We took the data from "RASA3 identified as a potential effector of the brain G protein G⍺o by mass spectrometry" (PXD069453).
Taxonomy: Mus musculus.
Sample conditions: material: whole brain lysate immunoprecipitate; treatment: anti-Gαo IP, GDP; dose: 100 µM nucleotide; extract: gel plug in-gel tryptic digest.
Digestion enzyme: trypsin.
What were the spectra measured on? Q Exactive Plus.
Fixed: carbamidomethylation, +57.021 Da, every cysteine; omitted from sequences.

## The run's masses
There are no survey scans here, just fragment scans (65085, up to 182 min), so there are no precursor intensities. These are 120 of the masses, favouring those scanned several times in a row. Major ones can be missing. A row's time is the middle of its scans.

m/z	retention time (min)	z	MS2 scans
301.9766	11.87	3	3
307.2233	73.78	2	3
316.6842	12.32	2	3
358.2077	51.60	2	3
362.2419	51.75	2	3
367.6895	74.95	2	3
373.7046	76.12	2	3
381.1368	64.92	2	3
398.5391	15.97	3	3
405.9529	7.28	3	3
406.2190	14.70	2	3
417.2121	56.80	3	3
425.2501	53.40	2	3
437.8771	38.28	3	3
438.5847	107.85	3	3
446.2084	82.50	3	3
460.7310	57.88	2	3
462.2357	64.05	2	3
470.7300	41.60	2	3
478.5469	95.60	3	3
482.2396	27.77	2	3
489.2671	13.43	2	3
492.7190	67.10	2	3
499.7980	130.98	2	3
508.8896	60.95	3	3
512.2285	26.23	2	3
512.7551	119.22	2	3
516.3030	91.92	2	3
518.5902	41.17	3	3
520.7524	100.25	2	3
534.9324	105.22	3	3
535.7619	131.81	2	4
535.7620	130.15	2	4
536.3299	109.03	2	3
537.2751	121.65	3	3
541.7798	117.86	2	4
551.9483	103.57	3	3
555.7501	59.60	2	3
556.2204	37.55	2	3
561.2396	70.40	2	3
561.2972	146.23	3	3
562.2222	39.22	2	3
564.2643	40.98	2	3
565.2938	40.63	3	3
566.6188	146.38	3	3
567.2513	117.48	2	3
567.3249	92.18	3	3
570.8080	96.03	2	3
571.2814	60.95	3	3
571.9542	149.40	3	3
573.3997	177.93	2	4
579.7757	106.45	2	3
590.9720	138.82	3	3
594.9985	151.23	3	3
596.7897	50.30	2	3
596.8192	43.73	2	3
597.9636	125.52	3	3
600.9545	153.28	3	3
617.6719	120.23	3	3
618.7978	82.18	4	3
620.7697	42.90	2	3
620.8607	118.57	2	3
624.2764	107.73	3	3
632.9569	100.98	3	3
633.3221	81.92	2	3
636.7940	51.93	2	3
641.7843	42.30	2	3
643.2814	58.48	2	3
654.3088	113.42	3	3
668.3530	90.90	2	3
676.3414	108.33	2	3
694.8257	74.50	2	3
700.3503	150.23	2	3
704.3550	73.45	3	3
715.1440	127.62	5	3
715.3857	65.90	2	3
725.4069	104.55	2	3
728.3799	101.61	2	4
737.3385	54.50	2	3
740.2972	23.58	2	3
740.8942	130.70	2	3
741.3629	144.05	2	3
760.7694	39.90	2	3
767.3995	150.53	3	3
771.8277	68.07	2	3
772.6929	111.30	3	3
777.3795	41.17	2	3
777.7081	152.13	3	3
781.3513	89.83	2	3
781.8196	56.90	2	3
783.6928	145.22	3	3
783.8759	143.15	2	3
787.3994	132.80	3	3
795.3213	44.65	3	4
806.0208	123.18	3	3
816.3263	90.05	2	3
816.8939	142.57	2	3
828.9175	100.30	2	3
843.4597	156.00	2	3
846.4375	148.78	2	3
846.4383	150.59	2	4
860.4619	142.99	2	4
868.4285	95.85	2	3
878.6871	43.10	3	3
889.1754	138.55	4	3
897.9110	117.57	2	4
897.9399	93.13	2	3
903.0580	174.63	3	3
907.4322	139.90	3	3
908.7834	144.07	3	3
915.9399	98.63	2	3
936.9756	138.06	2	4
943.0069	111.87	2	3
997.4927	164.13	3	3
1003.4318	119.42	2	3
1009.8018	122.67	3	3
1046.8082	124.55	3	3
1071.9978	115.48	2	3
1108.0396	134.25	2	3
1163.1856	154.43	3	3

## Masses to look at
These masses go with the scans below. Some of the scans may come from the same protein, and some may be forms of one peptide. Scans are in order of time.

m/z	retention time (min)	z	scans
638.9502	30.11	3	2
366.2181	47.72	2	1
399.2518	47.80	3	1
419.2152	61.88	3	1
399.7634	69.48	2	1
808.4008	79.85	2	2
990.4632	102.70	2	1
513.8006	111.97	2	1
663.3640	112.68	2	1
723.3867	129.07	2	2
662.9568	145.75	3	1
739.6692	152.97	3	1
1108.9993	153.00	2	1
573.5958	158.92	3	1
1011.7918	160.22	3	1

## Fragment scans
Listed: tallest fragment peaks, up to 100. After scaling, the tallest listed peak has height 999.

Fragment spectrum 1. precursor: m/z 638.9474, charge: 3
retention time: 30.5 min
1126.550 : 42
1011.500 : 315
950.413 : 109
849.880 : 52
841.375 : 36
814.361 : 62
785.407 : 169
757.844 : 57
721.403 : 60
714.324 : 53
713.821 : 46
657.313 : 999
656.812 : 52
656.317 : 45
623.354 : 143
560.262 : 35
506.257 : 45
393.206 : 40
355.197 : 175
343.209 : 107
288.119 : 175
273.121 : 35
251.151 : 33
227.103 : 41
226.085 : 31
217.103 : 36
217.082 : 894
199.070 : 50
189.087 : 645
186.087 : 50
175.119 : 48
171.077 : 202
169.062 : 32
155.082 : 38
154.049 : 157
Ranked matches: {"SEANSN[+0.9840]GENPEKPGCPAR": 0.65, "SEANSNGEN[+0.9840]PEKPGCPAR": 0.30}
Positional isomers that this scan does not fully resolve.
Ion assignments (first sequence):
- internal PG, 155.082
- y(1), 175.119
- internal AN, 186.087
- a(2), 189.087
- b(2)-H2O, 199.070
- b(2), 217.082
- internal PE, 227.103
- internal ANS, 273.121
- b(3), 288.119
- y(3), 343.209
- internal PEK, 355.197
- y(7)++, 393.206
- y(9)++, 506.257
- y(5), 560.262
- y(12)++, 656.317
- y(6), 657.313
- y(13)++, 713.821
- y(13)++ isotope, 714.324
- y(7), 785.407
- y(15)++, 814.361
- y(16)-NH3++, 841.375
- y(16)++, 849.880
- y(9), 1011.500

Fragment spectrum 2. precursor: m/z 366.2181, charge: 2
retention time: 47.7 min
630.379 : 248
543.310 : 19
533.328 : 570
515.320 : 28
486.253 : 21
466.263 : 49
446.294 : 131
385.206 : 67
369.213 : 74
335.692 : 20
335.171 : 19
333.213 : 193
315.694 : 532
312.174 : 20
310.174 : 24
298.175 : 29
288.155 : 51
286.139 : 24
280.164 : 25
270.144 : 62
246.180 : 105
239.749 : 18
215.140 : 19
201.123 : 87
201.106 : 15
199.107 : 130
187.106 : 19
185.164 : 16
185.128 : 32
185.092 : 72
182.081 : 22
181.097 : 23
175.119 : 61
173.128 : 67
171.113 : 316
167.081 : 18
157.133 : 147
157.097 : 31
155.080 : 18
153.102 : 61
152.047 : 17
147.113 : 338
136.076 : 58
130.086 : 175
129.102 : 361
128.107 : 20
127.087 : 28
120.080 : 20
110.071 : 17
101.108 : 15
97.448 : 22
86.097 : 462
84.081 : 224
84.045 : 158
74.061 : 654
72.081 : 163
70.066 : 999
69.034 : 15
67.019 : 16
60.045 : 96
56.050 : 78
Ranked matches: {"TPSLSVK": 0.99}
Ion assignments:
- immonium S, 60.045
- immonium P, 70.066
- immonium V, 72.081
- a(1), 74.061
- immonium K-NH3, 84.081
- immonium L/I, 86.097
- immonium K, 101.108
- y(1)-H2O, 129.102
- y(1)-NH3, 130.086
- y(1), 147.113
- internal PS-CO, 157.097
- internal PS-H2O, 167.081
- a(2), 171.113
- internal SL-CO, 173.128
- b(2)-H2O, 181.097
- internal PS, 185.092
- internal SV, 187.106
- b(2), 199.107
- internal SL, 201.123
- y(4)-NH3++, 215.140
- y(2), 246.180
- internal SLS-H2O, 270.144
- internal PSL-H2O, 280.164
- b(3), 286.139
- internal SLS, 288.155
- internal PSL, 298.175
- y(6)++, 315.694
- y(3), 333.213
- internal PSLS, 385.206
- y(4), 446.294
- b(5), 486.253
- y(5)-H2O, 515.320
- y(5), 533.328
- y(6), 630.379

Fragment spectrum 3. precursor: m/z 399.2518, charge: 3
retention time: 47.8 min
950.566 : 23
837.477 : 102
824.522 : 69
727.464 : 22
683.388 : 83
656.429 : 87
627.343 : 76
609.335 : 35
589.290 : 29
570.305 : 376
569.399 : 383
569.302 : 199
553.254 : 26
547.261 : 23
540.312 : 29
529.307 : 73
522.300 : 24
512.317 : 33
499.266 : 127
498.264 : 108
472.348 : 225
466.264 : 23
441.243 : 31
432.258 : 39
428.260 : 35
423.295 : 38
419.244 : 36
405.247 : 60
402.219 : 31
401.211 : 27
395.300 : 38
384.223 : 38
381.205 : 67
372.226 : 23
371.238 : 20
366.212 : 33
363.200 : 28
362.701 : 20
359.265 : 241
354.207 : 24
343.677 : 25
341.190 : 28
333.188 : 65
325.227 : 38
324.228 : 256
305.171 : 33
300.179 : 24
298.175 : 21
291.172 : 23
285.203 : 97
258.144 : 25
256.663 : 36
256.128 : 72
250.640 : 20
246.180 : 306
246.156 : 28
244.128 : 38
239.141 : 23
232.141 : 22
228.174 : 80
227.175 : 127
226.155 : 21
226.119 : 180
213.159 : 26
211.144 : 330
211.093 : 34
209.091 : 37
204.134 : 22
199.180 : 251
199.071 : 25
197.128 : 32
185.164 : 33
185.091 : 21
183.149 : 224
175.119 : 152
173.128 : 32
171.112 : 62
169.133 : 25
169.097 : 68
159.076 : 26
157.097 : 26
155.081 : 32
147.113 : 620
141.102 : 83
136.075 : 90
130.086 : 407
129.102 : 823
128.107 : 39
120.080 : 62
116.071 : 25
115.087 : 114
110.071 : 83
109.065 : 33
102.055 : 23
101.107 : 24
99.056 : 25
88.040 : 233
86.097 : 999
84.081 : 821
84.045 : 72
Ranked matches: {"DKKPASPLIVK": 0.99}
Ion assignments:
- immonium K-NH3, 84.081
- immonium L/I, 86.097
- a(1), 88.040
- immonium K, 101.107
- y(1)-H2O, 129.102
- y(1)-NH3, 130.086
- internal PA-CO, 141.102
- y(1), 147.113
- internal SP-CO, 157.097
- internal AS, 159.076
- internal PA, 169.097
- internal PL-CO, 183.149
- internal SP, 185.091
- internal IV-CO, 185.164
- internal LI-CO, 199.180
- internal PL, 211.144
- internal IV, 213.159
- b(2)-H2O, 226.119
- internal KP, 226.155
- internal LI, 227.175
- b(2), 244.128
- y(2), 246.180
- internal PAS, 256.128
- y(5)++, 285.203
- internal SPL, 298.175
- b(6)-H2O++, 305.171
- internal PLI, 324.228
- b(3)-H2O, 354.207
- y(3), 359.265
- b(7)++, 362.701
- b(3), 372.226
- internal KPAS, 384.223
- b(8)++, 419.244
- internal PLIV, 423.295
- internal PASPL, 466.264
- y(4), 472.348
- a(5), 512.317
- b(5)-H2O, 522.300
- b(5), 540.312
- y(5), 569.399
- b(6)-H2O, 609.335
- b(6), 627.343
- y(6), 656.429
- y(7), 727.464
- y(8), 824.522
- b(8), 837.477
- b(9), 950.566

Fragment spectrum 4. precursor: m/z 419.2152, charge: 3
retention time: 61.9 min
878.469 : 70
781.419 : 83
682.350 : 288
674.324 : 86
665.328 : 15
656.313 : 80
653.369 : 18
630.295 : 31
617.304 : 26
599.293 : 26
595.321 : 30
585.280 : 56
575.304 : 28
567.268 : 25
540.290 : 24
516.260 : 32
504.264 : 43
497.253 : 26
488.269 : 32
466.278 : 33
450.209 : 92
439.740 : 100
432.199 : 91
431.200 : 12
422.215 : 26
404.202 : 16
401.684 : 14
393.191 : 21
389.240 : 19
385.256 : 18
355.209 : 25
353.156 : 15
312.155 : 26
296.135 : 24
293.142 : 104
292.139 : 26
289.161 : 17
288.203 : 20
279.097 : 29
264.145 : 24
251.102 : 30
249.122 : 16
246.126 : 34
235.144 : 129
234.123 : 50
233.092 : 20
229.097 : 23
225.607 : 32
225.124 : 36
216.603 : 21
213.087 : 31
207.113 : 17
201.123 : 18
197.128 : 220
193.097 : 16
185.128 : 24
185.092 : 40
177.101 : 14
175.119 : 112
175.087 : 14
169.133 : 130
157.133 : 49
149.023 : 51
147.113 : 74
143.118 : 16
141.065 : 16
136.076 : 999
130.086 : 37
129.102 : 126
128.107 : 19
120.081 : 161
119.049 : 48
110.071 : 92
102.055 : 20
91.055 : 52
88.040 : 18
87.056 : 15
Ranked matches: {"VYDPVSEYKR": 0.99}
Ion assignments:
- immonium D, 88.040
- immonium E, 102.055
- immonium Y, 136.076
- internal PV-CO, 169.133
- y(1), 175.119
- internal DP-CO, 185.092
- internal PV, 197.128
- internal DP, 213.087
- a(2), 235.144
- internal YD-CO, 251.102
- internal YD, 279.097
- y(4)-H2O++, 289.161
- internal DPV, 312.155
- y(7)++, 439.740
- y(3), 466.278
- y(8)++, 497.253
- y(4), 595.321
- y(5)-NH3, 665.328
- y(5), 682.350
- y(6), 781.419
- y(7), 878.469

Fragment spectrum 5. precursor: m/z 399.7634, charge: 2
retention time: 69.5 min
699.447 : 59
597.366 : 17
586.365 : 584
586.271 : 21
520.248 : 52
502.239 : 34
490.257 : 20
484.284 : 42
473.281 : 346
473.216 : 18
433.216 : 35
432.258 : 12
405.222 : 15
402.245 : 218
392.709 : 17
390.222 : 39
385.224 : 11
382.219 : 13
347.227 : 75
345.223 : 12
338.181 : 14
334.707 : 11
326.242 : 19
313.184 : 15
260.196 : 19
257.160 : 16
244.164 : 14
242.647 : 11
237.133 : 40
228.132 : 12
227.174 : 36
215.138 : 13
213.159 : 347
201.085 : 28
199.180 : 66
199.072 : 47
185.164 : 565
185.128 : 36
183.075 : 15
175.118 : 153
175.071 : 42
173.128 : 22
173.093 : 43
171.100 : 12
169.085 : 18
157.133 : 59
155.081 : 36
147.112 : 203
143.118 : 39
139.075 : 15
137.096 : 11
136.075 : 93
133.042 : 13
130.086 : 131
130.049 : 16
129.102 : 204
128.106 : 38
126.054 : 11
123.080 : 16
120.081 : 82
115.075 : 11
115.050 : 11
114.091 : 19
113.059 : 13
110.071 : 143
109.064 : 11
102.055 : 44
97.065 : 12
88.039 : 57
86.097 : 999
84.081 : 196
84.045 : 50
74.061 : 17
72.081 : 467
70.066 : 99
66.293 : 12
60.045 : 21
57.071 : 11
Ranked matches: {"VLLAGAVR": 0.98}
Ion assignments:
- immonium V, 72.081
- immonium L/I, 86.097
- internal LA-CO, 157.133
- y(1), 175.118
- internal LA, 185.128
- a(2), 185.164
- internal LL-CO, 199.180
- b(2), 213.159
- internal LL, 227.174
- internal GAV, 228.132
- y(2)-NH3, 257.160
- internal LAGA, 313.184
- b(3), 326.242
- y(3), 345.223
- y(4), 402.245
- y(5), 473.281
- y(6), 586.365
- y(7), 699.447

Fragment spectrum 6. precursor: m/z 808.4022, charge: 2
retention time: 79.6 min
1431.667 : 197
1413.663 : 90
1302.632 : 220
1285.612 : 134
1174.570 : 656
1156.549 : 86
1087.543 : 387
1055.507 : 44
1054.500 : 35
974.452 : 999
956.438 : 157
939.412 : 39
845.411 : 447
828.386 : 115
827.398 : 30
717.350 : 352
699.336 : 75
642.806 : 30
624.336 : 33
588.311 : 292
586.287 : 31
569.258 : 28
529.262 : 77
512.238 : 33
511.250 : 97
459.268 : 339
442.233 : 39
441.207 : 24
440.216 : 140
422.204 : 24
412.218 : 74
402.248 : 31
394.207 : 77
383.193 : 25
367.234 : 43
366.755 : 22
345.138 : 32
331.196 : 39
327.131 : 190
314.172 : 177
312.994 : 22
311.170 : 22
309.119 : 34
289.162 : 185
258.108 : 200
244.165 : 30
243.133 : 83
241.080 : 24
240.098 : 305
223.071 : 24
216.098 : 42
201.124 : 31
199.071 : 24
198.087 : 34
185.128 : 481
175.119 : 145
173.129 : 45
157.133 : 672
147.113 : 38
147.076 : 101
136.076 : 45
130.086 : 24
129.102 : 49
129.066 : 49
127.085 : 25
Ranked matches: {"AIEQSIEQEEGLNR": 0.99}
Ion assignments:
- a(2), 157.133
- internal SI-CO, 173.129
- y(1), 175.119
- b(2), 185.128
- internal QS-H2O, 198.087
- internal SI, 201.124
- internal QS, 216.098
- internal EQ-H2O, 240.098
- internal IE, 243.133
- internal EQ, 258.108
- y(2), 289.162
- b(3), 314.172
- internal EQS-H2O, 327.131
- internal EQS, 345.138
- y(3), 402.248
- b(4), 442.233
- y(4), 459.268
- b(5)-H2O, 511.250
- b(5)-NH3, 512.238
- b(5), 529.262
- y(5), 588.311
- b(6)-H2O, 624.336
- y(11)-H2O++, 642.806
- y(6)-H2O, 699.336
- y(6), 717.350
- y(7)-H2O, 827.398
- y(7)-NH3, 828.386
- y(7), 845.411
- y(8)-H2O, 956.438
- y(8), 974.452
- y(9), 1087.543
- y(10)-H2O, 1156.549
- y(10), 1174.570
- y(11)-NH3, 1285.612
- y(11), 1302.632
- y(12)-H2O, 1413.663
- y(12), 1431.667

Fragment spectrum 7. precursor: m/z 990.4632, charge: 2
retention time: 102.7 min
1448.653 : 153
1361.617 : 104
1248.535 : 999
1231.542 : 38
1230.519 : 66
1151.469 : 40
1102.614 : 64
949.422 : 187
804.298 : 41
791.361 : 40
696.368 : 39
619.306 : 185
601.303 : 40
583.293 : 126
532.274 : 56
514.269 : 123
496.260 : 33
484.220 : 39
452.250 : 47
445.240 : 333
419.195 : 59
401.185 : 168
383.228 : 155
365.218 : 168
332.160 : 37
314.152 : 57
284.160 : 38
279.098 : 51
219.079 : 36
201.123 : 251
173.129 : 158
Ranked matches: {"TVMSLSLPSDGTGDSSPGSGK": 0.99}
Ion assignments:
- a(2), 173.129
- b(2), 201.123
- internal MS, 219.079
- b(3)-H2O, 314.152
- b(3), 332.160
- b(4)-H2O, 401.185
- b(4), 419.195
- y(5), 445.240
- b(5)-H2O, 514.269
- b(5), 532.274
- b(6)-H2O, 601.303
- b(6), 619.306
- y(9), 791.361
- y(11), 949.422
- y(13), 1151.469
- y(14)-H2O, 1230.519
- y(14), 1248.535
- b(14), 1361.617
- b(15), 1448.653

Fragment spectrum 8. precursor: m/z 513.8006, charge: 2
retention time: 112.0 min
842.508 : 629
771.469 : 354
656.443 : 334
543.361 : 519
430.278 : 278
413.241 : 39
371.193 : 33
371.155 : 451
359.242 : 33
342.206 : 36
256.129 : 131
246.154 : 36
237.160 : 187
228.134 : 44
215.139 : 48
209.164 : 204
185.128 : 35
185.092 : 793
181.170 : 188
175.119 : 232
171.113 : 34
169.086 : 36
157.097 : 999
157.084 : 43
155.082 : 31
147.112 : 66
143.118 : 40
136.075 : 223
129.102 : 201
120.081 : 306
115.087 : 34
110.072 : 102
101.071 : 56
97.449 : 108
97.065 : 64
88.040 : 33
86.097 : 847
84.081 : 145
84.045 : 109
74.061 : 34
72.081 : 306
Ranked matches: {"SPAARRAAAR": 0.90}
Ion assignments:
- a(2), 157.097
- y(1), 175.119
- b(2), 185.092
- a(3), 228.134
- y(2), 246.154
- b(3), 256.129
- y(6)-NH3++, 342.206
- y(8)-NH3++, 413.241
- y(7), 771.469
- y(8), 842.508

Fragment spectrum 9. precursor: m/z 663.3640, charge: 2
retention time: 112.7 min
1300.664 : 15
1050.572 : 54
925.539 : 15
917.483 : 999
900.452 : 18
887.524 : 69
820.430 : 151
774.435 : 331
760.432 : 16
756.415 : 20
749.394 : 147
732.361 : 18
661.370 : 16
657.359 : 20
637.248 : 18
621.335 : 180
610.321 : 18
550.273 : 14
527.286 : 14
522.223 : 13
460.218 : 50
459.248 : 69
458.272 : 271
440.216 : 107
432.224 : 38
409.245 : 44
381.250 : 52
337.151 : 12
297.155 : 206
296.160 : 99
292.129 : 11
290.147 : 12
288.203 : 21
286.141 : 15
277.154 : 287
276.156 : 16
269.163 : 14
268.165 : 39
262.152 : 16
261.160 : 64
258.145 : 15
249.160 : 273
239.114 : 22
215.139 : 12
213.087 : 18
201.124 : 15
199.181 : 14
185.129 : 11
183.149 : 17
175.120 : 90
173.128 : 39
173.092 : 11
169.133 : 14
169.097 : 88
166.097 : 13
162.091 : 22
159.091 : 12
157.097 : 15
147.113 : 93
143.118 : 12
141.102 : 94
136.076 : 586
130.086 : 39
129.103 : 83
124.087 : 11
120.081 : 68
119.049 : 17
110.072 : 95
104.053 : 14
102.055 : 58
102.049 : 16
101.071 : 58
Ranked matches: {"[-17.0265]-QALLPAQYPVSR": 0.99}
Ion assignments:
- immonium Q, 101.071
- immonium Y, 136.076
- internal PA-CO, 141.102
- internal PA, 169.097
- y(1), 175.120
- internal AL, 185.129
- y(2), 262.152
- a(3), 268.165
- internal QY, 292.129
- b(3), 296.160
- internal PAQ, 297.155
- a(4), 381.250
- b(4), 409.245
- y(4), 458.272
- y(8)++, 459.248
- internal PAQY, 460.218
- y(5), 621.335
- y(6)-NH3, 732.361
- y(6), 749.394
- y(7), 820.430
- y(8)-NH3, 900.452
- y(8), 917.483

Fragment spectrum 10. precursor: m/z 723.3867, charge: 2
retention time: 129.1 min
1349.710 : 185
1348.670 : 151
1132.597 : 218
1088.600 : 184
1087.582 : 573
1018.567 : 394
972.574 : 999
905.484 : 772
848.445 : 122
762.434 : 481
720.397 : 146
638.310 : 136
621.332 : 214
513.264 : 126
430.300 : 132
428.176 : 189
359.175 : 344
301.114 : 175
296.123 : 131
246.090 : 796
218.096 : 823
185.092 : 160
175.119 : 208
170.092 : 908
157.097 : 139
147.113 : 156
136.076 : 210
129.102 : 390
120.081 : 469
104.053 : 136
Ranked matches: {"NMIDPLGTSSLGLK": 0.90}
Ion assignments:
- immonium M, 104.053
- y(1)-H2O, 129.102
- y(1), 147.113
- a(2), 218.096
- b(2), 246.090
- b(3), 359.175
- y(4), 430.300
- y(8), 762.434
- y(10), 972.574
- y(11), 1087.582

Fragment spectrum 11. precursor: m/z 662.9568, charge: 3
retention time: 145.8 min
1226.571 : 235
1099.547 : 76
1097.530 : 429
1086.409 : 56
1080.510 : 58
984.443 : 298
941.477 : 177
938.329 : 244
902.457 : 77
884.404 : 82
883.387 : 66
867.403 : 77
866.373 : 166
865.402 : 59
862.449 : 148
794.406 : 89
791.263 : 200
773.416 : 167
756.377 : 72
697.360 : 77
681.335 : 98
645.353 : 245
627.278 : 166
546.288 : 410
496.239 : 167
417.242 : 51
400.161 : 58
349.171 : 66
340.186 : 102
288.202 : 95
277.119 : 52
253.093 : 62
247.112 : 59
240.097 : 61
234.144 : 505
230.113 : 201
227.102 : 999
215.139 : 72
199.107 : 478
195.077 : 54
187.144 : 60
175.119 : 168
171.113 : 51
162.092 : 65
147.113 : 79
Ranked matches: {"DHFM[+15.9949]DEFFEQVEEIR": 0.99}
Ion assignments:
- y(1), 175.119
- b(2), 253.093
- y(2), 288.202
- b(3), 400.161
- y(3), 417.242
- y(4), 546.288
- y(5), 645.353
- y(6)-NH3, 756.377
- y(6), 773.416
- b(6), 791.263
- y(7), 902.457
- b(7), 938.329

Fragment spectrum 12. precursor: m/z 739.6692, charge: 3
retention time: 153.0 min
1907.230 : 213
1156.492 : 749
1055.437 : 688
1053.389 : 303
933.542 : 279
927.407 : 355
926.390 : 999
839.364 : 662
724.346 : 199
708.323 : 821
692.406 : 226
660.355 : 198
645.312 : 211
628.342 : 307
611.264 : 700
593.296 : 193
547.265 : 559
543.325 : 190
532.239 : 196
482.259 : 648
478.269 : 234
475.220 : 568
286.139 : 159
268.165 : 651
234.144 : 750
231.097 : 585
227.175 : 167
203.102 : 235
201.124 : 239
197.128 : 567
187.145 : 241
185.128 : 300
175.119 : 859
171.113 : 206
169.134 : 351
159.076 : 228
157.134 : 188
Ranked matches: {"LGDPVYDSTITESMDDMLSK": 0.99}
Ion assignments:
- internal PV-CO, 169.134
- b(2), 171.113
- internal PV, 197.128
- internal LS, 201.124
- internal TE-CO, 203.102
- internal TE, 231.097
- y(2), 234.144
- b(3), 286.139
- internal DPVY, 475.220
- y(4), 478.269
- b(5), 482.259
- y(5), 593.296
- y(6), 708.323
- y(7), 839.364
- y(8), 926.390
- y(9), 1055.437
- y(10), 1156.492

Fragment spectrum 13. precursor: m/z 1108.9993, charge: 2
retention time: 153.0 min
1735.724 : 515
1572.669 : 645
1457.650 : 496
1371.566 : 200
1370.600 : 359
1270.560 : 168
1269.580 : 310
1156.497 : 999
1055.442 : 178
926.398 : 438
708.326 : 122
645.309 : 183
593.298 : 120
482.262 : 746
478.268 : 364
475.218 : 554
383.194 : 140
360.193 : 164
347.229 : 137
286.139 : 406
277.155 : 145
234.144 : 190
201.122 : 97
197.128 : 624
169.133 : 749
The same neutral mass as scan 12, at another charge and at about the same time. Shared peaks include that scan's b(5), y(2), y(4), y(5), y(6), y(8), y(9) and y(10).
Ranked matches: {"LGDPVYDSTITESMDDMLSK": 0.99}
Ion assignments:
- internal PV-CO, 169.133
- internal PV, 197.128
- internal LS, 201.122
- y(2), 234.144
- b(3), 286.139
- y(3), 347.229
- internal PVY, 360.193
- b(4), 383.194
- internal DPVY, 475.218
- y(4), 478.268
- b(5), 482.262
- y(5), 593.298
- y(6), 708.326
- y(8), 926.398
- y(9), 1055.442
- y(10), 1156.497
- y(11), 1269.580
- y(12), 1370.600
- y(13), 1457.650
- y(14), 1572.669
- y(15), 1735.724

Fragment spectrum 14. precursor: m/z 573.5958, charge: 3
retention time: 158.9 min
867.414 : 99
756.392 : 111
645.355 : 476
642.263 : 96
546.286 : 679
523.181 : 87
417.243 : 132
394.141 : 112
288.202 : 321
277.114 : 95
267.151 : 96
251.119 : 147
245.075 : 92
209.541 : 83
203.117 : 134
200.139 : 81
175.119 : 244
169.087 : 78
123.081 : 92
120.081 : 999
Against scan 11, this peptide measures about 268.08 Da lighter. Recurring here: that scan's y(1), y(2), y(3), y(4) and y(5). Shifted by that mass: scan 11's b(6) to 523.181 (b(4) here).
Ranked matches: {"FMDEFFEQVEEIR": 0.99}
Ion assignments:
- immonium F, 120.081
- y(1), 175.119
- internal DE, 245.075
- a(2), 251.119
- internal EF, 277.114
- y(2), 288.202
- b(3), 394.141
- y(3), 417.243
- b(4), 523.181
- y(4), 546.286
- y(5), 645.355
- y(6)-NH3, 756.392

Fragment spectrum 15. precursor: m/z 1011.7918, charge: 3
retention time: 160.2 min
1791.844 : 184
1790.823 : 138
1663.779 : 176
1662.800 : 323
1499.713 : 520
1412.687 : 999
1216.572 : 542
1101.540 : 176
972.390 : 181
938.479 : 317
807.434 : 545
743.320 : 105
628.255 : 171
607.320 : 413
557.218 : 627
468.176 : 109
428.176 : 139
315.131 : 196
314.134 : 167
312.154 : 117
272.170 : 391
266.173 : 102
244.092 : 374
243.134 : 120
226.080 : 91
Ranked matches: {"[+42.0106]-AAENEASQESALGAYSPVDYMSITSFPR": 0.90}
Ion assignments:
- internal EN-H2O, 226.080
- internal EN, 244.092
- y(2), 272.170
- internal PVD, 312.154
- b(3), 314.134
- internal AEN, 315.131
- b(4), 428.176
- b(5), 557.218
- y(5), 607.320
- b(6), 628.255
- y(7), 807.434
- y(8), 938.479
- b(9), 972.390
- y(9), 1101.540
- y(10), 1216.572
- y(12), 1412.687
- y(13), 1499.713
- y(14), 1662.800
- y(16), 1790.823

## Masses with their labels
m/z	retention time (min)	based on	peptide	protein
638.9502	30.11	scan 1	SEANSN[+0.9840]GENPEKPGCPAR (site uncertain)	Gprin3
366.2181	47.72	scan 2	TPSLSVK	Gprin3
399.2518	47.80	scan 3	DKKPASPLIVK	Gprin3
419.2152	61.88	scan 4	VYDPVSEYKR	Mtmr1
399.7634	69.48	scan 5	VLLAGAVR	Mtmr1
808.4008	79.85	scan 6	AIEQSIEQEEGLNR	Stx1b
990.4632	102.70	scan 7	TVMSLSLPSDGTGDSSPGSGK	Gprin3
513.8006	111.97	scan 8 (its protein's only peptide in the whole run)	SPAARRAAAR	Nrg2 (rests on one peptide)
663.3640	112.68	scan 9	[-17.0265]-QALLPAQYPVSR	Gprin3
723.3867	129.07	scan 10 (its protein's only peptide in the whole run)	NMIDPLGTSSLGLK	Slc6a5 (rests on one peptide)
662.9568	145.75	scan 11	DHFM[+15.9949]DEFFEQVEEIR	Stx1b
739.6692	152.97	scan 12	LGDPVYDSTITESMDDMLSK	Ggt7
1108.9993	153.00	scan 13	LGDPVYDSTITESMDDMLSK	Ggt7
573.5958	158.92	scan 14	FMDEFFEQVEEIR	Stx1b (or a close relative)
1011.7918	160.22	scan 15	[+42.0106]-AAENEASQESALGAYSPVDYMSITSFPR	Ggt7

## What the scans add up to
- Scans 1, 2, 3, 7 and 9: 5 peptides of G protein-regulated inducer of neurite outgrowth 3 (Gprin3, Q8BWS5). These scans cover residues 156-173, 274-285, 526-536, 590-610 and 612-618 of its 763 residues.
- Scans 4 and 5: 2 peptides of Phosphatidylinositol-3-phosphate phosphatase MTMR1 (Mtmr1, Q9Z2C4). These scans cover residues 233-242 and 419-426 of its 669 residues.
- Scans 6, 11 and 14: 3 peptides of Syntaxin-1B (Stx1b, P61264). These scans cover residues 26-40 and 94-107 of its 288 residues. 1 of the peptides could also come from a close relative.
- Scans 12, 13 and 15: 2 peptides of Glutathione hydrolase 7 (Ggt7, Q99JP7). These scans cover residues 2-29 and 422-441 of its 662 residues.